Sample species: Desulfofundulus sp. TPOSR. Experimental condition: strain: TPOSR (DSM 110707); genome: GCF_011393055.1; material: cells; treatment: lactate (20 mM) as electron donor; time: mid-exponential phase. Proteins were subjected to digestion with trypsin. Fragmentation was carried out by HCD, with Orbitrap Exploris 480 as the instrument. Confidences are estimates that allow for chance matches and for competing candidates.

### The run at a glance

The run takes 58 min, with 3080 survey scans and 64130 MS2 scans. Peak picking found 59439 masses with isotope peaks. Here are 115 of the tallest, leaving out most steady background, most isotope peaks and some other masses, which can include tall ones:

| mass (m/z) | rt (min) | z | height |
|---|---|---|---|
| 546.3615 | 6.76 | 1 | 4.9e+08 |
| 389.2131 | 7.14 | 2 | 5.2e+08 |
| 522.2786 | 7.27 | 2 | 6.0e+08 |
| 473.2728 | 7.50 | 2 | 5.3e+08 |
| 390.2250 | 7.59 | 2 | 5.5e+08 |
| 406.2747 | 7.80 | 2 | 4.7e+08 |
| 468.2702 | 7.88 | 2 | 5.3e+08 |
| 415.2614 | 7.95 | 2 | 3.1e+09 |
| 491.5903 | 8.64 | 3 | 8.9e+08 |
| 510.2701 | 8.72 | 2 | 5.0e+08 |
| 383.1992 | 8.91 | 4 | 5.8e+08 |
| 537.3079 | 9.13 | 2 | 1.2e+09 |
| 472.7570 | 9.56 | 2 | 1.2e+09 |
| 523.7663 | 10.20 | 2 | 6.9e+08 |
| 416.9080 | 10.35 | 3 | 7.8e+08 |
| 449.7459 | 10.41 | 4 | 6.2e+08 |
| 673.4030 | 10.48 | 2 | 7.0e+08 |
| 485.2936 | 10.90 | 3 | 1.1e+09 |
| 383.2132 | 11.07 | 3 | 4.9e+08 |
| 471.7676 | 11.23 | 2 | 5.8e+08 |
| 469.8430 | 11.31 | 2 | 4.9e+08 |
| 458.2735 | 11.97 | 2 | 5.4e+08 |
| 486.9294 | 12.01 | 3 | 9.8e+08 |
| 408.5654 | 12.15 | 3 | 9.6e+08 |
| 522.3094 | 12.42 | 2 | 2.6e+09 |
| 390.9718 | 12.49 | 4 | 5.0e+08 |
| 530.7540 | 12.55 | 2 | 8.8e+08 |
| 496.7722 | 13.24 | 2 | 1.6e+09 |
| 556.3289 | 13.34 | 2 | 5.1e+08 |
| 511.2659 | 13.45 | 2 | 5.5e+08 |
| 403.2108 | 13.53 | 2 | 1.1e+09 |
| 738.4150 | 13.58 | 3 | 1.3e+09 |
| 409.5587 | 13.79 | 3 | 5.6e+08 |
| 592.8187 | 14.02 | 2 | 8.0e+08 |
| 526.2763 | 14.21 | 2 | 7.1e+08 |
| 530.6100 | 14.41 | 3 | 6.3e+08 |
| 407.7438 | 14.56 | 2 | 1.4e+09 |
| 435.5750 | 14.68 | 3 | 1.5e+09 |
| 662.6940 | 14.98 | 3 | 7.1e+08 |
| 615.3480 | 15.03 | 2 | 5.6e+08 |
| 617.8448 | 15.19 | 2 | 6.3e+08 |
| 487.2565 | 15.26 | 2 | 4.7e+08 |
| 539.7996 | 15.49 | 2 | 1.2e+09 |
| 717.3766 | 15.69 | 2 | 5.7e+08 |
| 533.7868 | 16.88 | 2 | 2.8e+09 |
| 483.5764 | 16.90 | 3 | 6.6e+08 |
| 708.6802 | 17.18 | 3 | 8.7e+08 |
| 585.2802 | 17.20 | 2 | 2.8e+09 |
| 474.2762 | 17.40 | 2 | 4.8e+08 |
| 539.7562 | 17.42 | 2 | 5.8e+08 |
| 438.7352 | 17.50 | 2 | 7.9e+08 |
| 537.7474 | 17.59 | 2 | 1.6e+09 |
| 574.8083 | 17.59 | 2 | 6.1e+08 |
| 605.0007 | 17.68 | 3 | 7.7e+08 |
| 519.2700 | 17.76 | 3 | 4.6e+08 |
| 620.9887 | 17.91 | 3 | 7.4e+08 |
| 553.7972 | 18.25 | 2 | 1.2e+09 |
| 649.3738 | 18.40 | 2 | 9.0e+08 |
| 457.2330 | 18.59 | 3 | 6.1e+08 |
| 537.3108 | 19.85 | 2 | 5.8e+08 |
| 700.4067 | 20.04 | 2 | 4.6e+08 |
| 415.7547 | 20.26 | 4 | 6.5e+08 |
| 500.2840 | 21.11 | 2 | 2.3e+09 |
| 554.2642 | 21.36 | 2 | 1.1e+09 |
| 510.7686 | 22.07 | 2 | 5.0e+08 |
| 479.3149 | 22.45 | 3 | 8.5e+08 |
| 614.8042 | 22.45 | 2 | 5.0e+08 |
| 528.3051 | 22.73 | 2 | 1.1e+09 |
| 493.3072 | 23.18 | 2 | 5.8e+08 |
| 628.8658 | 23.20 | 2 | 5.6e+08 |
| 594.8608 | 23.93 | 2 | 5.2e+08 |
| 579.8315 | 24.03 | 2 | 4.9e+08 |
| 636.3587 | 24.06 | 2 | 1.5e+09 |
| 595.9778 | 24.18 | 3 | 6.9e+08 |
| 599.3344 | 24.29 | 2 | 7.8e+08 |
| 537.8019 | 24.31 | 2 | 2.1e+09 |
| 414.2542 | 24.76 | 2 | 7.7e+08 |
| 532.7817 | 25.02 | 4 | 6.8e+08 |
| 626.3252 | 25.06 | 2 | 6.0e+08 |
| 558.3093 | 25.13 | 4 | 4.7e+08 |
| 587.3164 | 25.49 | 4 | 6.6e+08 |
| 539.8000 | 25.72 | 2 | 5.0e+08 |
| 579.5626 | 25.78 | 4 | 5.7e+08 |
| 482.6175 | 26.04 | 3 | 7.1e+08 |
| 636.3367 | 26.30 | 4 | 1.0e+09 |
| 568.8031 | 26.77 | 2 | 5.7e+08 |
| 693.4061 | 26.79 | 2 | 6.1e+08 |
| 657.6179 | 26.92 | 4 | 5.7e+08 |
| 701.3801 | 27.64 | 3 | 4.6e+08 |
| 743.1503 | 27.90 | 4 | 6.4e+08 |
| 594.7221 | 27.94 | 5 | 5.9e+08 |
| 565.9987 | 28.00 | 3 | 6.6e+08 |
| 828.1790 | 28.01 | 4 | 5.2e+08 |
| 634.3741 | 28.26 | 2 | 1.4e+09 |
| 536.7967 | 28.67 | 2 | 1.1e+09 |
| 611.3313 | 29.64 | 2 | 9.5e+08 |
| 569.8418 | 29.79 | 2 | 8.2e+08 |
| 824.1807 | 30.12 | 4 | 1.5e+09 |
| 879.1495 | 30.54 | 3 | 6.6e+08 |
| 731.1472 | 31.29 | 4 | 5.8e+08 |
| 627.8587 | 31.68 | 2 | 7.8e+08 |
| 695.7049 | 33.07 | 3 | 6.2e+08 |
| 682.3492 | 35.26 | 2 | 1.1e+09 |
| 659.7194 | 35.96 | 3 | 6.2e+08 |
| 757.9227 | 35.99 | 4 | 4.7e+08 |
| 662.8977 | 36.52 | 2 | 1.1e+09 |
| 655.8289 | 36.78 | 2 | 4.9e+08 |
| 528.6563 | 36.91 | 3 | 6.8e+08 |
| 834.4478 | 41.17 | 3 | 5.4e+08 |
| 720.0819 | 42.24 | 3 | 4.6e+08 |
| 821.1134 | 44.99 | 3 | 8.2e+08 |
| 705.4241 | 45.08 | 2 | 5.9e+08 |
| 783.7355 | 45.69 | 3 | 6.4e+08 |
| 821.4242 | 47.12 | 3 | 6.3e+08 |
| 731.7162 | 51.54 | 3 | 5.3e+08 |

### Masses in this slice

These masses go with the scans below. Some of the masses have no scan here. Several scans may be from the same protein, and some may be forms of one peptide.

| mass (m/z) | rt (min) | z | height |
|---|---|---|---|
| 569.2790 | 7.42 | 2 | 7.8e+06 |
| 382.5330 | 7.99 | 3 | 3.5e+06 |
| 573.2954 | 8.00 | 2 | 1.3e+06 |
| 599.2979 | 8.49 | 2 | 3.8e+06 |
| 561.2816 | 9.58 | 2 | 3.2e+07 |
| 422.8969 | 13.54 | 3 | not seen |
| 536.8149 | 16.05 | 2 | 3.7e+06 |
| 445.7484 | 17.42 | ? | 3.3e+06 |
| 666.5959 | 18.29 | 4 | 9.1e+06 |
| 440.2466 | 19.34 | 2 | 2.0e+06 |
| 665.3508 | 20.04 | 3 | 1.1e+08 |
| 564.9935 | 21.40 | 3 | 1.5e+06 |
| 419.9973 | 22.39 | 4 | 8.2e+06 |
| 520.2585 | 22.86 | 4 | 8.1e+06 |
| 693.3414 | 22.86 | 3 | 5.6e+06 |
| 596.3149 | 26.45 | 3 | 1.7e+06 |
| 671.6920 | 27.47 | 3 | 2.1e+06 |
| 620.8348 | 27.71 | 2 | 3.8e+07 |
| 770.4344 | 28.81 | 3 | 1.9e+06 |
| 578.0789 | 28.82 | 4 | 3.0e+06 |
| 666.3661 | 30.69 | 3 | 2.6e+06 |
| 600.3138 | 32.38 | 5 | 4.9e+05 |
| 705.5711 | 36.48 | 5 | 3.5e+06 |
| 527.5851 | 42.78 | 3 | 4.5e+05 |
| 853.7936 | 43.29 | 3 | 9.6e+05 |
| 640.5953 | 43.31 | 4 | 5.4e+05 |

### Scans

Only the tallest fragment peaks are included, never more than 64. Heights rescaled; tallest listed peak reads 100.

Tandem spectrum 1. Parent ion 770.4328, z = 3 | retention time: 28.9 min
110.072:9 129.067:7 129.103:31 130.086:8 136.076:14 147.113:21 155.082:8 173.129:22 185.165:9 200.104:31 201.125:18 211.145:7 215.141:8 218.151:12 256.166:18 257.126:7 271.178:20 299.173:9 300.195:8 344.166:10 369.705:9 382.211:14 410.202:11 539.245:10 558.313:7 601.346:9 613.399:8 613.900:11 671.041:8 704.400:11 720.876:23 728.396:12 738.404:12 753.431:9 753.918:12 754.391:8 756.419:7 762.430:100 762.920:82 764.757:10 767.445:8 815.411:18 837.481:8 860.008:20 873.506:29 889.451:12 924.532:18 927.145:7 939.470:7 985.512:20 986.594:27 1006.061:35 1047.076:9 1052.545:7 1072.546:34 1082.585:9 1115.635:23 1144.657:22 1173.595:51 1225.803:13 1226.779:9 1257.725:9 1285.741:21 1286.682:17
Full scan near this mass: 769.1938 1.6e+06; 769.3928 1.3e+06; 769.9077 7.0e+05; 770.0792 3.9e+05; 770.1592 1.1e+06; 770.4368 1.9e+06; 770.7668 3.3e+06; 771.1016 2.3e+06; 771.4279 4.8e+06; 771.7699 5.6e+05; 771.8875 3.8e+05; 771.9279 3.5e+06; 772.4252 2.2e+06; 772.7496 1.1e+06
Peak identities: 147.113 is y1 +K; 218.151 is y2 +A; 986.594 is y9; 1144.657 is y11 +GT; 767.445 is y14^2+ +YLL; 860.008 is y16^2+ +GK; 924.532 is y17^2+ +E; 1006.061 is y18^2+ +Y; 129.067 is b2 +AG; 200.104 is b3 +A; 299.173 is b4 +V; 939.470 is b9; 1052.545 is b10 +L; 129.103 is y1-H2O; 130.086 is y1-NH3; 201.125 is y2-NH3; 1047.076 is y19-NH3^2+; 271.178 is a4; 764.757 is prec-NH3^3+; 136.076 is imm. Y
Proposed sequence: AGAVYEGKYLLGTSMARPLIAK - very strong, 99%
From: Argininosuccinate synthase (argG, A0A1M6J1U4, Desulfofundulus thermosubterraneus)

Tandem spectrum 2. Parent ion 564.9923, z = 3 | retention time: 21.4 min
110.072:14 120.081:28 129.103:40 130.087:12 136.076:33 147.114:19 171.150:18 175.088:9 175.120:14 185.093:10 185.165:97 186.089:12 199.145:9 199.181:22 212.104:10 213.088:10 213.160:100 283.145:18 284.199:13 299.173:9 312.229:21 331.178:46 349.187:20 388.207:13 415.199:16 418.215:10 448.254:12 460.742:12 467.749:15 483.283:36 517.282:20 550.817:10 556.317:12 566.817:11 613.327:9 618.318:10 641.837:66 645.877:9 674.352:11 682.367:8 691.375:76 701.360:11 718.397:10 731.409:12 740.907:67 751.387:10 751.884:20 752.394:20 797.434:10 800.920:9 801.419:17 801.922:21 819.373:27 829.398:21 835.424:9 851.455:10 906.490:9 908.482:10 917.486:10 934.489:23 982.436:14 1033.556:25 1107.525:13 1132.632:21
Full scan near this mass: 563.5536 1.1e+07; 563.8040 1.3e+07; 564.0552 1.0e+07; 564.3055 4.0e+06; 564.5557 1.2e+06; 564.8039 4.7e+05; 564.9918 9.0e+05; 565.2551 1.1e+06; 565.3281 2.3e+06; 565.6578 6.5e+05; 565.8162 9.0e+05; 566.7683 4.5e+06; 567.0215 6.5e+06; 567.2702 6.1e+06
Peak identities: 147.114 is y1 +K; 349.187 is y2 +W[Oxidation]; 448.254 is y3 +V; 613.327 is y11^2+; 641.837 is y12^2+ +G; 691.375 is y13^2+ +V; 740.907 is y14^2+ +V; 213.160 is b2 +VL; 312.229 is b3 +V; 1132.632 is b12; 566.817 is b12^2+; 129.103 is y1-H2O; 130.087 is y1-NH3; 331.178 is y2-H2O; 682.367 is y13-H2O^2+; 185.165 is a2; 171.150 is internal VV-CO; 199.145 is internal VV; 284.199 is internal ALV; 110.072 is imm. H
Proposed sequence: VLVVGGGGREHALVW[Oxidation]K - strong, 90%
From: Phosphoribosylamine--glycine ligase (purD, A0A1M6IV04, Desulfofundulus thermosubterraneus)

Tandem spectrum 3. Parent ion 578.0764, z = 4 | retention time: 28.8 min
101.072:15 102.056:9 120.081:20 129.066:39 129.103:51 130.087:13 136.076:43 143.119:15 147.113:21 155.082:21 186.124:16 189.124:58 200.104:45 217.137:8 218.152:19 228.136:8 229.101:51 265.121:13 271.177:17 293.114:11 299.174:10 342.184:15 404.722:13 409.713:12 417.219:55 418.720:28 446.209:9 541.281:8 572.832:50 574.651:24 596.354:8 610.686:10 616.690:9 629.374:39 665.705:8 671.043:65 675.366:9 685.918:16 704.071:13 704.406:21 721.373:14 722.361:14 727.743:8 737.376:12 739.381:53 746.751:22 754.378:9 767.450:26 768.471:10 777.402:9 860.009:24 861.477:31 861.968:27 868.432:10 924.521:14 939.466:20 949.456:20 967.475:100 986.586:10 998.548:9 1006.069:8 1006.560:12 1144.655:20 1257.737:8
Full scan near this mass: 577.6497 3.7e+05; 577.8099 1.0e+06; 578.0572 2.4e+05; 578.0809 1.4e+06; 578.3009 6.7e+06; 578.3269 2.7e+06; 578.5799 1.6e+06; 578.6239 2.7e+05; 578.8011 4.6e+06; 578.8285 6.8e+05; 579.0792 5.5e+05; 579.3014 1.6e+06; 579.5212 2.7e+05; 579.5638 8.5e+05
Same neutral mass as scan 1, at another charge and at about the same time. Recurring here: scan 1's y1, y2, y9, y11, y14^2+, y16^2+, y17^2+ and y18^2+.
Peak identities: 147.113 is y1 +K; 218.152 is y2 +A; 986.586 is y9; 1144.655 is y11 +GT; 572.832 is y11^2+; 1257.737 is y12 +L; 629.374 is y12^2+; 685.918 is y13^2+ +L; 767.450 is y14^2+ +Y; 860.009 is y16^2+ +GK; 924.521 is y17^2+ +E; 616.690 is y17^3+; 1006.069 is y18^2+ +Y; 671.043 is y18^3+; 704.071 is y19^3+ +V; 727.743 is y20^3+ +A; 746.751 is y21^3+ +G; 129.066 is b2 +AG; 200.104 is b3 +A; 299.174 is b4 +V; 939.466 is b9; 129.103 is y1-H2O; 130.087 is y1-NH3; 101.072 is a2; 271.177 is a4; 228.136 is internal GAV; 102.056 is imm. E; 136.076 is imm. Y; 704.406 is y19^3+ M+1
Proposed sequence: AGAVYEGKYLLGTSMARPLIAK - very strong, 99%
From: Argininosuccinate synthase (argG, A0A1M6J1U4, Desulfofundulus thermosubterraneus)

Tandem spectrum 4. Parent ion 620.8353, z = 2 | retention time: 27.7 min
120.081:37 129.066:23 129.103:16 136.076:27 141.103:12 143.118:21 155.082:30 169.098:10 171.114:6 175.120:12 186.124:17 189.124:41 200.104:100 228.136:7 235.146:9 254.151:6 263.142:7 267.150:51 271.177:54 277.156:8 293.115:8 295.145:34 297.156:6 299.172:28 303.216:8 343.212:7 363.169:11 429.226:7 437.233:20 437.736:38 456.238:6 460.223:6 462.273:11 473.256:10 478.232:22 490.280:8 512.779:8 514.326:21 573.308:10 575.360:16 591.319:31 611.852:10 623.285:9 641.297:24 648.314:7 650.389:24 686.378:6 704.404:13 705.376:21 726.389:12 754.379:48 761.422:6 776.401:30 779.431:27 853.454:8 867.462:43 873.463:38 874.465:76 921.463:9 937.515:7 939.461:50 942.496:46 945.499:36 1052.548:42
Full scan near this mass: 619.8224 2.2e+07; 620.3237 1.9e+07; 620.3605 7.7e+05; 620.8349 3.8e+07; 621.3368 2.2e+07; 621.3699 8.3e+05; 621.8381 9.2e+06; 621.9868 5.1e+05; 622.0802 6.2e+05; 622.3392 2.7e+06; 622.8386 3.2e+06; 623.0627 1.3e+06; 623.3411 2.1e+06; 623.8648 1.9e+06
Relative to scan 3, the neutral mass is about 1068.62 Da lighter. Recurring here: that scan's b2, b3, b4 and b9.
Peak identities: 189.124 is y2 +LG; 650.389 is y6; 779.431 is y7 +E; 942.496 is y8 +Y; 129.066 is b2 +AG; 200.104 is b3 +A; 299.172 is b4 +V; 776.401 is b8; 939.461 is b9 +Y; 1052.548 is b10 +L; 171.114 is y2-H2O; 761.422 is y7-H2O; 271.177 is a4; 228.136 is internal GAV; 462.273 is internal GKYL; 478.232 is internal YEGK; 136.076 is imm. Y
Proposed sequence: AGAVYEGKYLLG - very strong, 99%
From: Argininosuccinate synthase (argG, A0A1M6J1U4, Desulfofundulus thermosubterraneus)

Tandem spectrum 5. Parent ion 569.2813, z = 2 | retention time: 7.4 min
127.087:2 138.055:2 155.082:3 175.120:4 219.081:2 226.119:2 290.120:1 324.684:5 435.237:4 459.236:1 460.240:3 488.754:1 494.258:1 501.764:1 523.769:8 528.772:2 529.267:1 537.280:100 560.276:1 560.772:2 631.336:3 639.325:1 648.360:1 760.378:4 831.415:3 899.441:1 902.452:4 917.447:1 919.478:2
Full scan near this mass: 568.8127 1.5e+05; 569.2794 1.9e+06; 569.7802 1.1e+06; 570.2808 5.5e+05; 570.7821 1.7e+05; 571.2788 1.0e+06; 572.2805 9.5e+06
Peak identities: 175.120 is y1 +R; 435.237 is y3 +PY; 648.360 is y5 +GR; 324.684 is y5^2+; 919.478 is y8 +AAE; 460.240 is y8^2+; 219.081 is b2 +AM[Oxidation]; 290.120 is b3 +A; 631.336 is y5-NH3; 760.378 is y6-NH3; 831.415 is y7-NH3; 902.452 is y8-NH3; 155.082 is b2-CH4SO; 226.119 is b3-CH4SO; 639.325 is b7-CH4SO; 899.441 is b9-CH4SO; 537.280 is prec-CH4SO^2+; 560.276 is prec-H2O^2+; 560.772 is prec-NH3^2+
Proposed sequence: AM[Oxidation]AAEGRPYR - very strong, 99%
From: Phosphoribosylamine--glycine ligase (purD, A0A1M6IV04, Desulfofundulus thermosubterraneus)

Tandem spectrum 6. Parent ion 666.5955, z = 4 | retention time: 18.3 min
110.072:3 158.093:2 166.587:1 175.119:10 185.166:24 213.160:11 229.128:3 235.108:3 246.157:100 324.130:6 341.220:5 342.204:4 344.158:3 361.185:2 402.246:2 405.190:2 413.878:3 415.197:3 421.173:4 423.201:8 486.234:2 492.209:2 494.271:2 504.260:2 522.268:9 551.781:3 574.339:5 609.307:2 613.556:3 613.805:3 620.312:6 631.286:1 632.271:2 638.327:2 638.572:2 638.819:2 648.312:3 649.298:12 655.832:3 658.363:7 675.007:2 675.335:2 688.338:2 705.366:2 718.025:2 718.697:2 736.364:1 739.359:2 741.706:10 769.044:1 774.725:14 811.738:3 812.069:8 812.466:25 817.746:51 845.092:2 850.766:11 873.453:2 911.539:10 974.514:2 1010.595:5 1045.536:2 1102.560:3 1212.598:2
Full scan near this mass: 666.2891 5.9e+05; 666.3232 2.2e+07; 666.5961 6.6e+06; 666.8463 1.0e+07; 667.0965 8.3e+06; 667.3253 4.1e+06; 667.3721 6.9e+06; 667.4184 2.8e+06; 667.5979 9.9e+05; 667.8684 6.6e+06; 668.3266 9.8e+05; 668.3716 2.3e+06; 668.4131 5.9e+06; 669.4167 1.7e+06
Peak identities: 175.119 is y1 +R; 402.246 is y3 +QV; 688.338 is y6 +GND; 873.453 is y8 +GK; 974.514 is y9 +T; 1045.536 is y10 +A; 1102.560 is y11 +G; 551.781 is y11^2+; 620.312 is y12^2+ +H; 413.878 is y12^3+; 655.832 is y13^2+ +A; 705.366 is y14^2+ +V; 675.007 is y20^3+; 718.025 is y21^3+ +E; 741.706 is y22^3+ +A; 774.725 is y23^3+ +V; 817.746 is y24^3+ +E; 613.556 is y24^4+; 850.766 is y25^3+ +V; 638.327 is y25^4+; 213.160 is b2 +LV; 342.204 is b3 +E; 158.093 is y1-NH3; 185.166 is a2; 415.197 is internal ERE; 486.234 is internal AERE; 110.072 is imm. H; 613.805 is y24^4+ M+1; 638.572 is y25^4+ M+1; 638.819 is y25^4+ M+2
Proposed sequence: LVEVAEREGAEAVAHGATGKGNDQVR - very strong, 99%
From: Argininosuccinate synthase (argG, A0A1M6J1U4, Desulfofundulus thermosubterraneus)
Looks chimeric with: EGHVVPVALEGAR, 2+, precursor 667.37. Ions: 246.157 is y2; 324.130 is b3; 423.201 is b4; 522.268 is b5; 812.466 is y8; 1010.595 is y10

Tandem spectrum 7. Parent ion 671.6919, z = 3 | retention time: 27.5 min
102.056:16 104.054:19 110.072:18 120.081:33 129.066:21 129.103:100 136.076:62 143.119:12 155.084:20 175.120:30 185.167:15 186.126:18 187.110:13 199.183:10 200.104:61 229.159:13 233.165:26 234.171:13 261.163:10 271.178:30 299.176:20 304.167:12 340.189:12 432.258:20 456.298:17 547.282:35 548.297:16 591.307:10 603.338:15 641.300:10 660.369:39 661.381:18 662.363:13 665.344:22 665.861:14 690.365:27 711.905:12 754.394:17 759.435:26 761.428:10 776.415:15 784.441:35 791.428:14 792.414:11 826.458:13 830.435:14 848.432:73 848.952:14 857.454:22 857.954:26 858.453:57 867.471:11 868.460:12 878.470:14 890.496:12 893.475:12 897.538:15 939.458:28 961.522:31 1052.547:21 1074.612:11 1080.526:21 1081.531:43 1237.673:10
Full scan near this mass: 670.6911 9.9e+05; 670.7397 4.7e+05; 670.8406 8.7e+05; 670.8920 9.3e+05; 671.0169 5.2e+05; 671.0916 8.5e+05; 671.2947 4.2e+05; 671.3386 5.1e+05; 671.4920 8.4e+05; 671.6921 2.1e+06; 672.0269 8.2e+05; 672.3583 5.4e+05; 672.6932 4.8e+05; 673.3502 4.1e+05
Relative to scan 3, this peptide measures about 296.22 Da lighter. Recurring here: scan 3's b2, b3, b4 and b9. Moved by the same mass, divided by the ion's charge: scan 3's y9 to 690.365 (y6 here), y11 to 848.432 (y8 here), y12 to 961.522 (y9 here), y16^2+ to 711.905 (y13^2+ here), y17^2+ to 776.415 (y14^2+ here).
Peak identities: 229.159 is y2 +PL; 456.298 is y4 +AR; 603.338 is y5 +M[Oxidation]; 690.365 is y6 +S; 791.428 is y7 +T; 848.432 is y8 +G; 961.522 is y9 +L; 1074.612 is y10 +L; 1237.673 is y11 +Y; 711.905 is y13^2+ +GK; 776.415 is y14^2+ +E; 857.954 is y15^2+ +Y; 129.066 is b2 +AG; 200.104 is b3 +A; 299.176 is b4 +V; 939.458 is b9; 1052.547 is b10 +L; 662.363 is b13^2+ +LGT; 784.441 is y8-CH4SO; 830.435 is y8-H2O; 848.952 is y15-H2O^2+; 271.178 is a4; 102.056 is imm. E; 104.054 is imm. M; 136.076 is imm. Y
Proposed sequence: AGAVYEGKYLLGTSM[Oxidation]ARPL - very strong, 99%
From: Argininosuccinate synthase (argG, A0A1M6J1U4, Desulfofundulus thermosubterraneus)

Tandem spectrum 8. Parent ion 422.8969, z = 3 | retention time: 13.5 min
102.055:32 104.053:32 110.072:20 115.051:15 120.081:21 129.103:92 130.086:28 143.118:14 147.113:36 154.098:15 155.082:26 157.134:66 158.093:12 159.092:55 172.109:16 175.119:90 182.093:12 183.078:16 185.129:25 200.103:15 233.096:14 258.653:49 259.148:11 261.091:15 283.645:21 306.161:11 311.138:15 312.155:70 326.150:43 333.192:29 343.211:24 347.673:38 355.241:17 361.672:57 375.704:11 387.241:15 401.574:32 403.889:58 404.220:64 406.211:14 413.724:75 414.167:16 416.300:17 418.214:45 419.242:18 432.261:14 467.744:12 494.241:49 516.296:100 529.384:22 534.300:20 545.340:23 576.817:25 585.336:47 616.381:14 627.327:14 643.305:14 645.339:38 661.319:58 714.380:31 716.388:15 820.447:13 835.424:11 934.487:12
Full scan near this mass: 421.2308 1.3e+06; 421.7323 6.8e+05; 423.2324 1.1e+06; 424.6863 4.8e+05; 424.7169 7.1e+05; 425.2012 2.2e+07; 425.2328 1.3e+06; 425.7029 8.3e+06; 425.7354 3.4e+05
Peak identities: 147.113 is y1 +K; 333.192 is y2 +W; 432.261 is y3 +V; 545.340 is y4 +L; 616.381 is y5 +A; 576.817 is y10^2+; 403.889 is y11^3+ +G; 115.051 is b2 +GG; 326.150 is b7^2+; 361.672 is b8^2+ +A; 835.424 is b9 +L; 418.214 is b9^2+; 934.487 is b10 +V; 467.744 is b10^2+; 129.103 is y1-H2O; 130.086 is y1-NH3; 102.055 is imm. E; 110.072 is imm. H; 159.092 is imm. W; 404.220 is y11^3+ M+1
Proposed sequence: GGGGREHALVWK - very strong, 99%
From: Phosphoribosylamine--glycine ligase (purD, A0A1M6IV04, Desulfofundulus thermosubterraneus)

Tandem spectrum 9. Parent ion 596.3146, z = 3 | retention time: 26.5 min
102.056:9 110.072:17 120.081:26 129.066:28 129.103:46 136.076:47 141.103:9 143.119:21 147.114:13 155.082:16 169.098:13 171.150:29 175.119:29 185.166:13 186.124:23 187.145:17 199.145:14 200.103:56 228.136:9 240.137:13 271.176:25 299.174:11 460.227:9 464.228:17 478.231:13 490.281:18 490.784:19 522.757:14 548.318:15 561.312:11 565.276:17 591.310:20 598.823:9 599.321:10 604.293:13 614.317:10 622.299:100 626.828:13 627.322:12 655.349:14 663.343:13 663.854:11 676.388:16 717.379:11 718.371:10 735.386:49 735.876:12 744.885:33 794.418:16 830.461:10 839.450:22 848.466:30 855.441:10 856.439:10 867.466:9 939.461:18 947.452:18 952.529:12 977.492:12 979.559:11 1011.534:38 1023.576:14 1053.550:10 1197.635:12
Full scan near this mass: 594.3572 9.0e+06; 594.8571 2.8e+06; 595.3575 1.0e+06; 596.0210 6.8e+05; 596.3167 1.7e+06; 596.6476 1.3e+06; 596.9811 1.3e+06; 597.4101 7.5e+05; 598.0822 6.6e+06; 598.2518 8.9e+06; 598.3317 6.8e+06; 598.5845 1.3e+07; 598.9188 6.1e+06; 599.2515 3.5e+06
Relative to scan 3, this peptide measures about 522.35 Da lighter. Recurring here: scan 3's b2, b3, b4 and b9. Shifted by that mass, divided by the ion's charge: scan 3's y9 to 464.228 (y4 here), y11 to 622.299 (y6 here), y12 to 735.386 (y7 here), y16^2+ to 598.823 (y11^2+ here), y17^2+ to 663.343 (y12^2+ here).
Peak identities: 175.119 is y1 +R; 464.228 is y4 +SMA; 565.276 is y5 +T; 622.299 is y6 +G; 735.386 is y7 +L; 848.466 is y8 +L; 1011.534 is y9 +Y; 598.823 is y11^2+ +GK; 663.343 is y12^2+ +E; 744.885 is y13^2+ +Y; 794.418 is y14^2+ +V; 129.066 is b2 +AG; 200.103 is b3 +A; 299.174 is b4 +V; 939.461 is b9; 604.293 is y6-H2O; 717.379 is y7-H2O; 830.461 is y8-H2O; 561.312 is y10-H2O^2+; 735.876 is y13-H2O^2+; 271.176 is a4; 186.124 is internal GK; 228.136 is internal GAV; 478.231 is internal YEGK; 102.056 is imm. E; 136.076 is imm. Y; 599.321 is y11^2+ M+1
Proposed sequence: AGAVYEGKYLLGTSMAR - very strong, 99%
From: Argininosuccinate synthase (argG, A0A1M6J1U4, Desulfofundulus thermosubterraneus)

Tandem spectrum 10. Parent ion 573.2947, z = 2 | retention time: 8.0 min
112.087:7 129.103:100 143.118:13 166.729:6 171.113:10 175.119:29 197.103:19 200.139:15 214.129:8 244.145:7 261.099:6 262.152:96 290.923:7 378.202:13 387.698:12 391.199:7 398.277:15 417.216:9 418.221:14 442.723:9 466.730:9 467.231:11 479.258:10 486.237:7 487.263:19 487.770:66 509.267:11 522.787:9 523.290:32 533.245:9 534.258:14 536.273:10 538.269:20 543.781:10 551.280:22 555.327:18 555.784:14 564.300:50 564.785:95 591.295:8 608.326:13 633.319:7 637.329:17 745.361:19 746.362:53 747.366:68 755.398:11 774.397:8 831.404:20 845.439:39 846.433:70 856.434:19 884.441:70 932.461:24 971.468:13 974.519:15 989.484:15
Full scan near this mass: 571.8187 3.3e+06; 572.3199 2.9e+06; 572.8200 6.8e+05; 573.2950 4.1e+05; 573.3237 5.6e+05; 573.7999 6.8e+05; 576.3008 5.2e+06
Peak identities: 175.119 is y1 +R; 262.152 is y2 +S; 391.199 is y3 +E; 538.269 is y4 +F; 637.329 is y5 +V; 774.397 is y6 +H; 387.698 is y6^2+; 831.404 is y7 +G; 932.461 is y8 +T; 466.730 is y8^2+; 214.129 is b2 +GR; 509.267 is b5 +TGH; 608.326 is b6 +V; 755.398 is b7 +F; 378.202 is b7^2+; 884.441 is b8 +E; 442.723 is b8^2+; 971.468 is b9 +S; 486.237 is b9^2+; 244.145 is y2-H2O; 536.273 is y9-NH3^2+; 197.103 is b2-NH3; 591.295 is b6-NH3; 564.300 is prec-H2O^2+; 564.785 is prec-NH3^2+; 112.087 is imm. R-NH3
Proposed sequence: GRTGHVFESR - very strong, 99%
From: REP element-mobilizing transposase RayT (SAMN02745219_02717, A0A1M6JWP0, Desulfofundulus thermosubterraneus)

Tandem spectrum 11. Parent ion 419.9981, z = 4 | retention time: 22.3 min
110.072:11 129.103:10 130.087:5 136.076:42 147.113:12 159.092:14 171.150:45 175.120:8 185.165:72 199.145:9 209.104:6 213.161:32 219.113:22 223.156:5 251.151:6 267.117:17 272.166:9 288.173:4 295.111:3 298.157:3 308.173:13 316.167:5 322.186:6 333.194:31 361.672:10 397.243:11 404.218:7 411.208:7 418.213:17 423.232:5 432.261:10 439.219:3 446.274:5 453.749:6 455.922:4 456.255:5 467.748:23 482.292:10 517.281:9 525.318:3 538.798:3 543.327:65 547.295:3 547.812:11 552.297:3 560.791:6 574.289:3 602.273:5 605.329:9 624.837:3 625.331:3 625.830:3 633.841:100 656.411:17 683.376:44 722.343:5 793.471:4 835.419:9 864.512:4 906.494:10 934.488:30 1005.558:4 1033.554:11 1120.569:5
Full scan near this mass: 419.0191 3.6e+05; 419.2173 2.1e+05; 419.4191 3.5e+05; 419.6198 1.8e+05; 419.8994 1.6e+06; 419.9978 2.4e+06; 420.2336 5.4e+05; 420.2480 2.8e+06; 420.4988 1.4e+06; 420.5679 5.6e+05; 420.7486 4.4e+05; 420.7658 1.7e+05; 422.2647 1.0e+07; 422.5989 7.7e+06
Compared with scan 2, the neutral mass is about 15.99 Da lighter. The peaks in common include scan 2's b2 and y1. Shifted by that mass, divided by the ion's charge: scan 2's y2 to 333.194, y3 to 432.261, y11^2+ to 605.329, y12^2+ to 633.841, y13^2+ to 683.376.
Peak identities: 147.113 is y1 +K; 333.194 is y2 +W; 432.261 is y3 +V; 605.329 is y11^2+; 633.841 is y12^2+ +G; 683.376 is y13^2+ +V; 455.922 is y13^3+; 213.161 is b2 +VL; 129.103 is y1-H2O; 130.087 is y1-NH3; 316.167 is y2-NH3; 624.837 is y12-H2O^2+; 625.331 is y12-NH3^2+; 185.165 is a2; 171.150 is internal VV-CO; 199.145 is internal VV; 209.104 is internal HA; 322.186 is internal HAL; 110.072 is imm. H; 159.092 is imm. W; 456.255 is y13^3+ M+1; 625.830 is y12-NH3^2+ M+1
Proposed sequence: VLVVGGGGREHALVWK - strong, 90%
From: Phosphoribosylamine--glycine ligase (purD, A0A1M6IV04, Desulfofundulus thermosubterraneus)

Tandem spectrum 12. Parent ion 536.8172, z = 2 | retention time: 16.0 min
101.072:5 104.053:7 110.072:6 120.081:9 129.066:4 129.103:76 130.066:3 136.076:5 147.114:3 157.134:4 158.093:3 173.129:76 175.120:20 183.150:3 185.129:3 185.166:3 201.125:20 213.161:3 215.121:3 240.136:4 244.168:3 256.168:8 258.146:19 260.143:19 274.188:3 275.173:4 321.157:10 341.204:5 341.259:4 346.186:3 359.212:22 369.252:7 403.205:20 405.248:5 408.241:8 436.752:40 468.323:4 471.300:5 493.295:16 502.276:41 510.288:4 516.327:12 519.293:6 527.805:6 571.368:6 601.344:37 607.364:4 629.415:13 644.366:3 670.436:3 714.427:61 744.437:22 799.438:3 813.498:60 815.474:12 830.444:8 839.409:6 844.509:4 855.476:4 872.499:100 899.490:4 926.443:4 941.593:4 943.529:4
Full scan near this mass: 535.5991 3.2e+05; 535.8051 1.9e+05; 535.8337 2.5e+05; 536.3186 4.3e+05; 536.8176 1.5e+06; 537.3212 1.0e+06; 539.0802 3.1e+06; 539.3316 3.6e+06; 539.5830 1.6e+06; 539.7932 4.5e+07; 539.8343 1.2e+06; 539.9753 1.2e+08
Peak identities: 175.120 is y1 +R; 346.186 is y4 +GGG; 403.205 is y5 +G; 502.276 is y6 +V; 601.344 is y7 +V; 714.427 is y8 +L; 813.498 is y9 +V; 941.593 is y10 +K; 471.300 is y10^2+; 260.143 is b2 +MK; 359.212 is b3 +V; 571.368 is b5 +LV; 670.436 is b6 +V; 158.093 is y1-NH3; 341.204 is b3-H2O; 256.168 is internal VVG; 369.252 is internal LVVG; 104.053 is imm. M
Proposed sequence: MKVLVVGGGGR - strong, 90%
From: Phosphoribosylamine--glycine ligase (purD, A0A1M6IV04, Desulfofundulus thermosubterraneus)

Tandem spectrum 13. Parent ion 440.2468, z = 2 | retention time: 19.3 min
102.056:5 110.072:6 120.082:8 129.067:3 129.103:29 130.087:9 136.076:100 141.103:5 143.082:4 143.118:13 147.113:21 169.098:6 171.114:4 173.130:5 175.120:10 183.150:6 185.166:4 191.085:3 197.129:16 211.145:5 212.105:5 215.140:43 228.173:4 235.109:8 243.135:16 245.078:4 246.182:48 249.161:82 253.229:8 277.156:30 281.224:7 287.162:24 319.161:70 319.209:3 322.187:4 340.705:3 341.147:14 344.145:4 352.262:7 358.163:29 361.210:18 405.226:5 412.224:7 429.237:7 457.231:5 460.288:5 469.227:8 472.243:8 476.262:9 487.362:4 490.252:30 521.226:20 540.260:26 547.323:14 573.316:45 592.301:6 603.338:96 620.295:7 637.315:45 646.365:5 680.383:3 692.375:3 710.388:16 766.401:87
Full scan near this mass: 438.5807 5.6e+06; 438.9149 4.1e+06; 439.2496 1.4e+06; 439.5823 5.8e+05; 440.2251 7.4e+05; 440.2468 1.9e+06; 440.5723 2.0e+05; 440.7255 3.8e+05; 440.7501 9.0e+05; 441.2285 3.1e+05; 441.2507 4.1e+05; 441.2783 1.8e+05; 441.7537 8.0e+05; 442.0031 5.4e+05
Peak identities: 147.113 is y1 +K; 246.182 is y2 +V; 361.210 is y3 +D; 490.252 is y4 +E; 603.338 is y5 +I; 766.401 is y6 +Y; 277.156 is b2 +IY; 129.103 is y1-H2O; 130.087 is y1-NH3; 228.173 is y2-H2O; 472.243 is y4-H2O; 249.161 is a2; 215.140 is internal IE-CO; 243.135 is internal IE; 245.078 is internal ED; 344.145 is internal EDV; 358.163 is internal IED; 457.231 is internal IEDV; 521.226 is internal YIED; 102.056 is imm. E; 136.076 is imm. Y
Proposed sequence: IYIEDVK - very strong, 98%
From: Argininosuccinate synthase (argG, A0A1M6J1U4, Desulfofundulus thermosubterraneus)

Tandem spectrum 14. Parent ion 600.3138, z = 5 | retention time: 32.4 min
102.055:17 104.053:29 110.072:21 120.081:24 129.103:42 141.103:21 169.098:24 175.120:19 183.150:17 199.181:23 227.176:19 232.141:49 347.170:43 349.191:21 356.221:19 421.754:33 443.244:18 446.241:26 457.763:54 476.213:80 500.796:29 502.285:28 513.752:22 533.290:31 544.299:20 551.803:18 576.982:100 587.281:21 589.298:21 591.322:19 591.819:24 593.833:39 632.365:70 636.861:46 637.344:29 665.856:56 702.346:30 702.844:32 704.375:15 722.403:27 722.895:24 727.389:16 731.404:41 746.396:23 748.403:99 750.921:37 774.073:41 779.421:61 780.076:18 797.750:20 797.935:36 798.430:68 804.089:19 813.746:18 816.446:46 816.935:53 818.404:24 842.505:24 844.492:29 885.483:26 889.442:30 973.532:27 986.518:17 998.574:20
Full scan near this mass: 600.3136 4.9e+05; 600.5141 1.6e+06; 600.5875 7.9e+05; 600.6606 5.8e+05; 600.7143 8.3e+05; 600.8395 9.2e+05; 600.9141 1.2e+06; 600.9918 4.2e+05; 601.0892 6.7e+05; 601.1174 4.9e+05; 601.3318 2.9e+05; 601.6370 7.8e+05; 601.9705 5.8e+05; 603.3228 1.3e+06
Peak identities: 175.120 is y1 +R; 232.141 is y2 +G; 347.170 is y3 +D; 476.213 is y4 +E; 589.298 is y5 +L; 818.404 is y8 +GTA; 889.442 is y9 +A; 513.752 is y10^2+ +H; 587.281 is y11^2+ +F; 702.346 is y13^2+ +MV; 813.746 is y23^3+; 349.191 is b3 +KGY; 446.241 is b4 +P; 544.299 is b10^2+; 593.833 is b11^2+ +V; 748.403 is b14^2+ +PPD; 797.935 is b15^2+ +V; 986.518 is b18^2+ +MVF; 727.389 is b20^3+ +HA; 746.396 is b21^3+ +G; 780.076 is b22^3+ +T; 169.098 is b2-NH3; 102.055 is imm. E; 104.053 is imm. M; 110.072 is imm. H; 120.081 is imm. F; 702.844 is y13^2+ M+1; 798.430 is b15^2+ M+1
Proposed sequence: KGYPISGLDRVPPDVMVFHAGTALEDGR - very strong, 99%
From: Phosphoribosylamine--glycine ligase (purD, A0A1M6IV04, Desulfofundulus thermosubterraneus)
Looks chimeric with: LLELGAIEVSR, 2+, precursor 600.36. Ions: 227.176 is b2; 356.221 is b3; 731.404 is y7; 844.492 is y8; 973.532 is y9

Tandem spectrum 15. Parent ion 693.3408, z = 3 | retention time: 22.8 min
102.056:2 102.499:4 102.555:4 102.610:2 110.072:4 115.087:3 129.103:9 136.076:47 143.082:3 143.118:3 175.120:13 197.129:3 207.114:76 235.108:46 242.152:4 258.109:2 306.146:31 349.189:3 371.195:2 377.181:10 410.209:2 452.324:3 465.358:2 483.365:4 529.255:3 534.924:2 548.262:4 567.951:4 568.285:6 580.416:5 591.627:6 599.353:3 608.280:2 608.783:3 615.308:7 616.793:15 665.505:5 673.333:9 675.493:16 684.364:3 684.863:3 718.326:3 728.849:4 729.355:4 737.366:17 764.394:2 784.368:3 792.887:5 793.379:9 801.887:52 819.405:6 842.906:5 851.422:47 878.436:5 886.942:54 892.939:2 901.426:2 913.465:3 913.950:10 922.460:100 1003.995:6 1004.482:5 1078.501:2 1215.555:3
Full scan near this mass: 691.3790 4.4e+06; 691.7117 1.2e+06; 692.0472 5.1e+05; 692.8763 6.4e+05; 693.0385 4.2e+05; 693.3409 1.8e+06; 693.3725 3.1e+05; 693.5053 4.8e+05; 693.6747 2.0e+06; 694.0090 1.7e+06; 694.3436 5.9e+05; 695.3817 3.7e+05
Peak identities: 175.120 is y1 +R; 819.405 is y6; 410.209 is y6^2+; 548.262 is y8^2+ +FE; 616.793 is y9^2+ +H; 673.333 is y10^2+ +I; 737.366 is y11^2+ +Q; 801.887 is y12^2+ +E; 851.422 is y13^2+ +V; 886.942 is y14^2+ +A; 591.627 is y14^3+; 922.460 is y15^2+ +A; 615.308 is y15^3+; 1003.995 is y16^2+ +Y; 235.108 is b2 +AY; 306.146 is b3 +A; 377.181 is b4 +A; 1078.501 is y8-NH3; 1215.555 is y9-NH3; 608.280 is y9-NH3^2+; 728.849 is y11-NH3^2+; 792.887 is y12-H2O^2+; 793.379 is y12-NH3^2+; 842.906 is y13-NH3^2+; 913.950 is y15-NH3^2+; 207.114 is a2; 349.189 is a4; 115.087 is internal AA-CO; 143.082 is internal AA; 242.152 is internal QI; 258.109 is internal EQ; 371.195 is internal EQI; 102.056 is imm. E; 110.072 is imm. H; 136.076 is imm. Y; 608.783 is y9-NH3^2+ M+1; 729.355 is y11-NH3^2+ M+1
Proposed sequence: AYAAVEQIHFEGMHYRR - very strong, 99%
From: Phosphoribosylamine--glycine ligase (purD, A0A1M6IV04, Desulfofundulus thermosubterraneus)

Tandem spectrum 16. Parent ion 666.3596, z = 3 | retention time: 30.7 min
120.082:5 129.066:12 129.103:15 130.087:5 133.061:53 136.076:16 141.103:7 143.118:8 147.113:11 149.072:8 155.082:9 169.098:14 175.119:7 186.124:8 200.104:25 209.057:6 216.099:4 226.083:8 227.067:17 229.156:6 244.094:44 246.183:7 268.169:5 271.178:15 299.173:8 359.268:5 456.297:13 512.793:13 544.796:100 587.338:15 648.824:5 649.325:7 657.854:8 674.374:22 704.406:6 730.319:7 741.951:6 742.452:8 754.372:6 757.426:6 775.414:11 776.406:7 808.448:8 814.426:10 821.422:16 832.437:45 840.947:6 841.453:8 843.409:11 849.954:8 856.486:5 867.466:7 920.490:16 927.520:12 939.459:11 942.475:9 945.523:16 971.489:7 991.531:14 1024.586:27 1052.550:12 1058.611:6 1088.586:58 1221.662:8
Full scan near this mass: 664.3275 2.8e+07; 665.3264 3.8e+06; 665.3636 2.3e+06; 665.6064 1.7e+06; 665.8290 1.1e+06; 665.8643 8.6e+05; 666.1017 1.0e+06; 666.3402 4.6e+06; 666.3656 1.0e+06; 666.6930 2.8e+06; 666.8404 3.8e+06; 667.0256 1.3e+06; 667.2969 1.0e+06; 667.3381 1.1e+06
Relative to scan 7, this peptide measures about 16.00 Da lighter. Recurring here: that scan's b2, b3, b4, b9, b10, y2 and y4. Moved by the same mass: that scan's y5 to 587.338, y6 to 674.374, y7 to 775.414, y8 to 832.437, y9 to 945.523.
Peak identities: 229.156 is y2 +PL; 456.297 is y4 +AR; 587.338 is y5 +M; 674.374 is y6 +S; 775.414 is y7 +T; 832.437 is y8 +G; 945.523 is y9 +L; 1058.611 is y10 +L; 1221.662 is y11 +Y; 849.954 is y15^2+; 129.066 is b2 +AG; 200.104 is b3 +A; 299.173 is b4 +V; 776.406 is b8; 939.459 is b9 +Y; 1052.550 is b10 +L; 814.426 is y8-H2O; 927.520 is y9-H2O; 840.947 is y15-H2O^2+; 271.178 is a4; 136.076 is imm. Y; 841.453 is y15-H2O^2+ M+1
Proposed sequence: AGAVYEGKYLLGTSMARPL - very strong, 99%
From: Argininosuccinate synthase (argG, A0A1M6J1U4, Desulfofundulus thermosubterraneus)

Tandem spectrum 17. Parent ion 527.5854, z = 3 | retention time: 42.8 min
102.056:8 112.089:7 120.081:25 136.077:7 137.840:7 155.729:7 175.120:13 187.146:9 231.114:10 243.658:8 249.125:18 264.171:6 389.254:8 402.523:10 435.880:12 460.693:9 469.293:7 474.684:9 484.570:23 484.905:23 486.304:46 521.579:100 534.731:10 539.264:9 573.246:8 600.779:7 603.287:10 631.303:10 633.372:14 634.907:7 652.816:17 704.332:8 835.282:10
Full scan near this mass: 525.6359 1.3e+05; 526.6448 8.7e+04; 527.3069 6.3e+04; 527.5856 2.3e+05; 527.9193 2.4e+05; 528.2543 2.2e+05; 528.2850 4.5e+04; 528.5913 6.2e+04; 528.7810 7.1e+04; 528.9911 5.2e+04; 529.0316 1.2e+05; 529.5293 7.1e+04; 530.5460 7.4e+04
Peak identities: 175.120 is y1 +R; 389.254 is y3 +TL; 486.304 is y4 +P; 243.658 is y4^2+; 633.372 is y5 +F; 603.287 is y9^2+; 402.523 is y9^3+; 652.816 is y10^2+ +V; 484.570 is y11^3+ +F; 835.282 is b6; 102.056 is a1; 249.125 is a2; 521.579 is prec-H2O^3+; 112.089 is imm. R-NH3; 120.081 is imm. F; 136.077 is imm. Y; 484.905 is y11^3+ M+1
Proposed sequence: EFVEEYIFPTLR plus a calcium ion in place of two protons (+37.947 Da), site not determined - strong, 90%
From: Argininosuccinate synthase (argG, A0A1M6J1U4, Desulfofundulus thermosubterraneus)

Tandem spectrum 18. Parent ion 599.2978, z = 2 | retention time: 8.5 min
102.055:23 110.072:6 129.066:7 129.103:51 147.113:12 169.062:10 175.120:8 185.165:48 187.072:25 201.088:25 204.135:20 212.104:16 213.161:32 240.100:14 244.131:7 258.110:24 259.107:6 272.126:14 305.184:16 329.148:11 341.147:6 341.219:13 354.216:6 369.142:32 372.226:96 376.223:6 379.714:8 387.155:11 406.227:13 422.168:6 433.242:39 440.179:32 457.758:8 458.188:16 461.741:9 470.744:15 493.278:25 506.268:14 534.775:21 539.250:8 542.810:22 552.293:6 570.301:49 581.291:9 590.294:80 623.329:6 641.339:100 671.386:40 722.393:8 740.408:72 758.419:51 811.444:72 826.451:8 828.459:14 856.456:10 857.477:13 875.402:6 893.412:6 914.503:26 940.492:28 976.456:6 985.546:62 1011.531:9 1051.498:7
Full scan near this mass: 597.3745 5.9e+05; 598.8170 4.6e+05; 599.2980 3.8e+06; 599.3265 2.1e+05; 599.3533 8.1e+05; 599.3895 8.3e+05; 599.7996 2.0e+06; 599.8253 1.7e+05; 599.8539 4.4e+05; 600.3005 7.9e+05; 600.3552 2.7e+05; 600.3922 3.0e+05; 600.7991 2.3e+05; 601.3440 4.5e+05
Peak identities: 147.113 is y1 +K; 204.135 is y2 +G; 305.184 is y3 +T; 376.223 is y4 +A; 433.242 is y5 +G; 570.301 is y6 +H; 641.339 is y7 +A; 740.408 is y8 +V; 811.444 is y9 +A; 406.227 is y9^2+; 940.492 is y10 +E; 470.744 is y10^2+; 1011.531 is y11 +A; 506.268 is y11^2+; 534.775 is y12^2+ +G; 187.072 is b2 +EG; 258.110 is b3 +A; 387.155 is b4 +E; 458.188 is b5 +A; 893.412 is b10; 1051.498 is b12 +TG; 129.103 is y1-H2O; 552.293 is y6-H2O; 623.329 is y7-H2O; 722.393 is y8-H2O; 461.741 is y10-H2O^2+; 169.062 is b2-H2O; 240.100 is b3-H2O; 369.142 is b4-H2O; 440.179 is b5-H2O; 539.250 is b6-H2O; 875.402 is b10-H2O; 976.456 is b11-H2O; 102.055 is a1; 590.294 is prec-H2O^2+; 129.066 is internal GA; 201.088 is internal AE; 272.126 is internal AEA; 329.148 is internal GAEA; 110.072 is imm. H
Proposed sequence: EGAEAVAHGATGK - very strong, 99%
From: Argininosuccinate synthase (argG, A0A1M6J1U4, Desulfofundulus thermosubterraneus)

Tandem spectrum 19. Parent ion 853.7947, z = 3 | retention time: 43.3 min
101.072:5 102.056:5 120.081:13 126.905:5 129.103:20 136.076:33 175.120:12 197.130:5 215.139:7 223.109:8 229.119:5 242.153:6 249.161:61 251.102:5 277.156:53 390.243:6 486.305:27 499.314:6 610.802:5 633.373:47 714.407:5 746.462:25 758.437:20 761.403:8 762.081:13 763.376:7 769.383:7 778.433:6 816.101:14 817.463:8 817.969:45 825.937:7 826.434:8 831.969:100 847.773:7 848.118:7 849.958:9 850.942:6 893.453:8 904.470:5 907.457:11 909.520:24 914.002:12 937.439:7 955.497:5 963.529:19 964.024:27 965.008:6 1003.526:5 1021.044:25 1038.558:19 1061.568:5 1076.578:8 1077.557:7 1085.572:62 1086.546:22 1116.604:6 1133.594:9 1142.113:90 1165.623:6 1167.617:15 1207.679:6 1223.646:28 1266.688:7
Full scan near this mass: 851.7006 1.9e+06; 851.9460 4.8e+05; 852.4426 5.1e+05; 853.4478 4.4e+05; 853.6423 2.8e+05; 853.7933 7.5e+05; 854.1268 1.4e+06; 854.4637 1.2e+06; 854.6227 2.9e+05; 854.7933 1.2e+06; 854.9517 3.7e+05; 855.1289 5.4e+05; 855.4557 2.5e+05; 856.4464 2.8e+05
Relative to scan 17, the neutral mass is about 978.63 Da heavier. Shared peaks include scan 17's y1, y4 and y5. Moved by the same mass, divided by the ion's charge: scan 17's y10^2+ to 1142.113 (y18^2+ here).
Peak identities: 175.120 is y1 +R; 486.305 is y4 +PTL; 633.373 is y5 +F; 746.462 is y6 +I; 909.520 is y7 +Y; 1038.558 is y8 +E; 1167.617 is y9 +E; 1266.688 is y10 +V; 849.958 is y13^2+ +REF; 914.002 is y14^2+ +K; 963.529 is y15^2+ +V; 1021.044 is y16^2+ +D; 1085.572 is y17^2+ +E; 1142.113 is y18^2+ +I; 1223.646 is y19^2+ +Y; 816.101 is y19^3+; 277.156 is b2 +IY; 390.243 is b3 +I; 761.403 is b12^2+; 825.937 is b13^2+ +E; 907.457 is b14^2+ +Y; 763.376 is y12-NH3^2+; 1076.578 is y17-H2O^2+; 1133.594 is y18-NH3^2+; 955.497 is b15-NH3^2+; 1077.557 is b17-NH3^2+; 249.161 is a2; 847.773 is prec-H2O^3+; 848.118 is prec-NH3^3+; 197.130 is internal TL-H2O; 215.139 is internal TL; 229.119 is internal VE; 102.056 is imm. E; 120.081 is imm. F; 136.076 is imm. Y; 826.434 is b13^2+ M+1; 964.024 is y15^2+ M+1
Proposed sequence: IYIEDVKREFVEEYIFPTLR - very strong, 99%
From: Argininosuccinate synthase (argG, A0A1M6J1U4, Desulfofundulus thermosubterraneus)

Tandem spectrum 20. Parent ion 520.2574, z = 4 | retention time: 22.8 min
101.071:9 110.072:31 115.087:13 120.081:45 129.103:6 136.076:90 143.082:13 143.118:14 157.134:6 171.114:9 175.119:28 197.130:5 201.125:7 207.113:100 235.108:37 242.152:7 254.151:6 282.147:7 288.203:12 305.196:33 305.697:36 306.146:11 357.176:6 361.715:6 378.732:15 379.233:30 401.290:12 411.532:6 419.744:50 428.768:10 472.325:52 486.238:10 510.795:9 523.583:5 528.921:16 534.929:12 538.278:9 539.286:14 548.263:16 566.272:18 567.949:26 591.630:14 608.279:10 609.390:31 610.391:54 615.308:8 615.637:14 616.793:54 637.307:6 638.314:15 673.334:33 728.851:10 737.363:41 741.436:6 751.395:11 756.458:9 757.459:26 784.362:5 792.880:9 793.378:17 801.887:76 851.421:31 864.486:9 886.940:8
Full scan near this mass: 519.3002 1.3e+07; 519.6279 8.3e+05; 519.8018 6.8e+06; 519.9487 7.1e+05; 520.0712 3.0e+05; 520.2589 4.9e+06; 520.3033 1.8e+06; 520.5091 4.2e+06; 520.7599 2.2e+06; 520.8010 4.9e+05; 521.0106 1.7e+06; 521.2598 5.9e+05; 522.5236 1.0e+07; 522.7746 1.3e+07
The same neutral mass as scan 15, at another charge and at about the same time. Recurring here: scan 15's y9^2+, y10^2+, y11^2+, y12^2+, y13^2+, y14^2+, y14^3+ and y15^3+.
Peak identities: 175.119 is y1 +R; 548.263 is y8^2+; 616.793 is y9^2+ +H; 411.532 is y9^3+; 673.334 is y10^2+ +I; 737.363 is y11^2+ +Q; 801.887 is y12^2+ +E; 534.929 is y12^3+; 851.421 is y13^2+ +V; 567.949 is y13^3+; 886.940 is y14^2+ +A; 591.630 is y14^3+; 615.308 is y15^3+ +A; 235.108 is b2 +AY; 306.146 is b3 +A; 528.921 is b14^3+; 608.279 is y9-NH3^2+; 728.851 is y11-NH3^2+; 793.378 is y12-NH3^2+; 784.362 is b14-NH3^2+; 207.113 is a2; 115.087 is internal AA-CO; 143.082 is internal AA; 143.118 is internal AV-CO; 171.114 is internal AV; 242.152 is internal QI; 357.176 is internal VEQ; 101.071 is imm. Q; 110.072 is imm. H; 120.081 is imm. F; 136.076 is imm. Y; 615.637 is y15^3+ M+1
Proposed sequence: AYAAVEQIHFEGMHYRR - very strong, 99%
From: Phosphoribosylamine--glycine ligase (purD, A0A1M6IV04, Desulfofundulus thermosubterraneus)

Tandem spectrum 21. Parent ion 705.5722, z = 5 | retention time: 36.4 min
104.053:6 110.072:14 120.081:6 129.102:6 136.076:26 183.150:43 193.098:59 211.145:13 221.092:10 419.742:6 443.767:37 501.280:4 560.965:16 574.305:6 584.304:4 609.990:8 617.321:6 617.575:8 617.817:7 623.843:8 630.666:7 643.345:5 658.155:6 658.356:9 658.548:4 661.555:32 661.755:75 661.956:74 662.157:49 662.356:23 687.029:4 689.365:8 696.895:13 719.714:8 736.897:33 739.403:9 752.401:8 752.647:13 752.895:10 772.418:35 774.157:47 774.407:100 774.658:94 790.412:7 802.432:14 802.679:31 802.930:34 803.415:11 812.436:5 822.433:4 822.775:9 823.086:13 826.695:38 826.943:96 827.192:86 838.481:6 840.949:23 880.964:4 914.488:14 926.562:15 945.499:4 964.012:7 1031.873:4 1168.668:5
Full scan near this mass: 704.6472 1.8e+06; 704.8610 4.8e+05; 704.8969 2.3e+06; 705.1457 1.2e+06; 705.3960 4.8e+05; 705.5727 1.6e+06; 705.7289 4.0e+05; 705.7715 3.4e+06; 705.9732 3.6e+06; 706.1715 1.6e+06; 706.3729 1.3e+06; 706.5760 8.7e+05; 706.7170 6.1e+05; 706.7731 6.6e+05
Peak identities: 443.767 is y9^2+; 501.280 is y10^2+ +D; 736.897 is y15^2+; 772.418 is y16^2+ +A; 840.949 is y17^2+ +H; 560.965 is y17^3+; 914.488 is y18^2+ +F; 609.990 is y18^3+; 964.012 is y19^2+ +V; 719.714 is y21^3+ +VM; 790.412 is y23^3+ +PD; 1031.873 is y30^3+; 661.555 is y32^5+ +PI; 221.092 is b2 +GY; 193.098 is a2; 104.053 is imm. M; 110.072 is imm. H; 120.081 is imm. F; 136.076 is imm. Y; 661.755 is y32^5+ M+1; 661.956 is y32^5+ M+2; 662.157 is y32^5+ M+3
Proposed sequence: GYPISGLDRVPPDVMVFHAGTALEDGR[Methyl]VVTAGGR - very weak, 30%
From: Phosphoribosylamine--glycine ligase (purD, A0A1M6IV04, Desulfofundulus thermosubterraneus), if the peptide is right

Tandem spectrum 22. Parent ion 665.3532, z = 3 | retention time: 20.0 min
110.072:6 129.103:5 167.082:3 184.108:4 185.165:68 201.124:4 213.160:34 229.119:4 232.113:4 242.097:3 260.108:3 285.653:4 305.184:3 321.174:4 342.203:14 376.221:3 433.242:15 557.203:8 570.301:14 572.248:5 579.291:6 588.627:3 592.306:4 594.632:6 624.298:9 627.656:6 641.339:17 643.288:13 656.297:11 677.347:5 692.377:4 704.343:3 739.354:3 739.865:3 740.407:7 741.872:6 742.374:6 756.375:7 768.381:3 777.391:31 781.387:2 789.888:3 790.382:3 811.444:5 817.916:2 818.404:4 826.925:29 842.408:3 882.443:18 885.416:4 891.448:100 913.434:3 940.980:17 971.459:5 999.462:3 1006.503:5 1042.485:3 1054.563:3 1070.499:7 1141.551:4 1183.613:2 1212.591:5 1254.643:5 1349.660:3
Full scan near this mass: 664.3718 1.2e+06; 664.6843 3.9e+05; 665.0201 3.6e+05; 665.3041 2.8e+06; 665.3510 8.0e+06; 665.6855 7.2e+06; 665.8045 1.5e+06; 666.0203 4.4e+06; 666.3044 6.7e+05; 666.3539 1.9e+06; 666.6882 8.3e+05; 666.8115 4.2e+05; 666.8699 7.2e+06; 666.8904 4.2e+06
Compared with scan 6, this peptide measures about 669.32 Da lighter. Shared peaks include that scan's b2 and b3. Moved by the same mass, divided by the ion's charge: scan 6's y10 to 376.221 (y4 here), y11 to 433.242 (y5 here), y12^2+ to 285.653 (y6^2+ here), y13^2+ to 321.174 (y7^2+ here), y24^3+ to 594.632 (y18^3+ here).
Peak identities: 305.184 is y3 +TGK; 376.221 is y4 +A; 433.242 is y5 +G; 570.301 is y6 +H; 285.653 is y6^2+; 321.174 is y7^2+ +A; 740.407 is y8 +V; 811.444 is y9 +A; 741.872 is y15^2+; 777.391 is y16^2+ +A; 826.925 is y17^2+ +V; 891.448 is y18^2+ +E; 594.632 is y18^3+; 940.980 is y19^2+ +V; 627.656 is y19^3+; 213.160 is b2 +LV; 342.203 is b3 +E; 1054.563 is b10; 592.306 is b11^2+ +E; 1254.643 is b12 +A; 129.103 is y1-H2O; 768.381 is y16-H2O^2+; 817.916 is y17-H2O^2+; 818.404 is y17-NH3^2+; 882.443 is y18-H2O^2+; 185.165 is a2; 201.124 is internal VE-CO; 229.119 is internal VE; 110.072 is imm. H; 742.374 is y15^2+ M+1
Proposed sequence: LVEVAEREGAEAVAHGATGK - very strong, 99%
From: Argininosuccinate synthase (argG, A0A1M6J1U4, Desulfofundulus thermosubterraneus)
Looks chimeric with: QMANEIASYM[Oxidation]R, 2+, precursor 665.30. Ions: 260.108 is b2; 572.248 is y4; 643.288 is y5; 756.375 is y6; 885.416 is y7; 999.462 is y8; 1070.499 is y9

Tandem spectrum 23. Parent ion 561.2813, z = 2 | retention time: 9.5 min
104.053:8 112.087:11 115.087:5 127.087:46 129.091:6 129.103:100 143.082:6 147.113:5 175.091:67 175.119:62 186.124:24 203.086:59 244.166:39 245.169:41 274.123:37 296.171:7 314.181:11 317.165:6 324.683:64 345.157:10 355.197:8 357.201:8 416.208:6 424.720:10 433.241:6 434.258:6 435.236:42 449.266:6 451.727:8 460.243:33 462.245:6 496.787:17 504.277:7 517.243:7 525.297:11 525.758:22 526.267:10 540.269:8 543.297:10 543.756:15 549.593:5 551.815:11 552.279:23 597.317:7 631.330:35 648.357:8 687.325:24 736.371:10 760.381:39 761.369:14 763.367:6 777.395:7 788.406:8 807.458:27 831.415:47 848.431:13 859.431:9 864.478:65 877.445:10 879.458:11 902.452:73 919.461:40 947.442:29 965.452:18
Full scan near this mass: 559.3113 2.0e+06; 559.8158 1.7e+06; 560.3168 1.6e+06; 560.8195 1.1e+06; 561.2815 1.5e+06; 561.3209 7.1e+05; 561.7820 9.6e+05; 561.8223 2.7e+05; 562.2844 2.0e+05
Compared with scan 5, this peptide measures about 16.00 Da lighter. The peaks in common include scan 5's y1, y3, y5, y5^2+, y8 and y8^2+. Shifted by that mass: scan 5's b2 to 203.086, b3 to 274.123.
Peak identities: 175.119 is y1 +R; 435.236 is y3 +PY; 648.357 is y5 +GR; 324.683 is y5^2+; 777.395 is y6 +E; 848.431 is y7 +A; 424.720 is y7^2+; 919.461 is y8 +A; 460.243 is y8^2+; 525.758 is y9^2+ +M; 203.086 is b2 +AM; 274.123 is b3 +A; 345.157 is b4 +A; 687.325 is b7 +EGR; 947.442 is b9 +PY; 631.330 is y5-NH3; 760.381 is y6-NH3; 831.415 is y7-NH3; 416.208 is y7-NH3^2+; 902.452 is y8-NH3; 451.727 is y8-NH3^2+; 517.243 is y9-NH3^2+; 175.091 is a2; 317.165 is a4; 552.279 is prec-H2O^2+; 115.087 is internal AA-CO; 143.082 is internal AA; 104.053 is imm. M; 112.087 is imm. R-NH3
Proposed sequence: AMAAEGRPYR - very strong, 99%
From: Phosphoribosylamine--glycine ligase (purD, A0A1M6IV04, Desulfofundulus thermosubterraneus)

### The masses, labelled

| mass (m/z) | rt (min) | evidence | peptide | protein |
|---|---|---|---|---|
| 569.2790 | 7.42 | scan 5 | AM[Oxidation]AAEGRPYR | purD |
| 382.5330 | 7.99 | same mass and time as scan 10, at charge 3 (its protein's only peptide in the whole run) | GRTGHVFESR | REP element-mobilizing transposase RayT (A0A1M6JWP0) (rests on one peptide) |
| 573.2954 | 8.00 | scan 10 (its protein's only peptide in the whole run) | GRTGHVFESR | REP element-mobilizing transposase RayT (A0A1M6JWP0) (rests on one peptide) |
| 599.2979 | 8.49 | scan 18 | EGAEAVAHGATGK | argG |
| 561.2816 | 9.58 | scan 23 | AMAAEGRPYR | purD |
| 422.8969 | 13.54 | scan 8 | GGGGREHALVWK | purD |
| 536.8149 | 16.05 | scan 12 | MKVLVVGGGGR | purD |
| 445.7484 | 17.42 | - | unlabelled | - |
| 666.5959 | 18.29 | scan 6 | LVEVAEREGAEAVAHGATGKGNDQVR | argG |
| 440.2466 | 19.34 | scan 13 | IYIEDVK | argG |
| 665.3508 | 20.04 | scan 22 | LVEVAEREGAEAVAHGATGK | argG |
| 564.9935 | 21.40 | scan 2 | VLVVGGGGREHALVW[Oxidation]K | purD |
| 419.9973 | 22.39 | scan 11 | VLVVGGGGREHALVWK | purD |
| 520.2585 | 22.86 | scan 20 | AYAAVEQIHFEGMHYRR | purD |
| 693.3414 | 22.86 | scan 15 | AYAAVEQIHFEGMHYRR | purD |
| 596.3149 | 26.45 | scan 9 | AGAVYEGKYLLGTSMAR | argG |
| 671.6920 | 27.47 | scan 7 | AGAVYEGKYLLGTSM[Oxidation]ARPL | argG |
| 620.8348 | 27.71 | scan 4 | AGAVYEGKYLLG | argG |
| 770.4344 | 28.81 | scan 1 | AGAVYEGKYLLGTSMARPLIAK | argG |
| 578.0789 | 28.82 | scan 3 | AGAVYEGKYLLGTSMARPLIAK | argG |
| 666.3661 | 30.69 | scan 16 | AGAVYEGKYLLGTSMARPL | argG |
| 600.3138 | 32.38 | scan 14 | KGYPISGLDRVPPDVMVFHAGTALEDGR | purD |
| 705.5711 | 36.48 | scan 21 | GYPISGLDRVPPDVMVFHAGTALEDGR[Methyl]VVTAGGR (only a guess) | purD, if the peptide is right |
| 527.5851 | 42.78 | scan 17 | EFVEEYIFPTLR and a calcium ion in place of two protons (+37.947 Da), position not fixed by the fragments | argG |
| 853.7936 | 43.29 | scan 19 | IYIEDVKREFVEEYIFPTLR | argG |
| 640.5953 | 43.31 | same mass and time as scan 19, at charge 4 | IYIEDVKREFVEEYIFPTLR | argG |

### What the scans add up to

- Scans 1, 3, 4, 6, 7, 9, 13, 16, 17, 18, 19 and 22: 10 peptides of Argininosuccinate synthase (argG, A0A1M6J1U4, Desulfofundulus thermosubterraneus). These scans cover residues 57-98 and 100-125 of its 403 residues.
- Scans 2, 5, 8, 11, 12, 14, 15, 20 and 23: 6 peptides of Phosphoribosylamine--glycine ligase (purD, A0A1M6IV04, Desulfofundulus thermosubterraneus). These scans cover residues 1-18, 256-265, 344-371 and 396-412 of its 425 residues. Scan 21 may belong here too.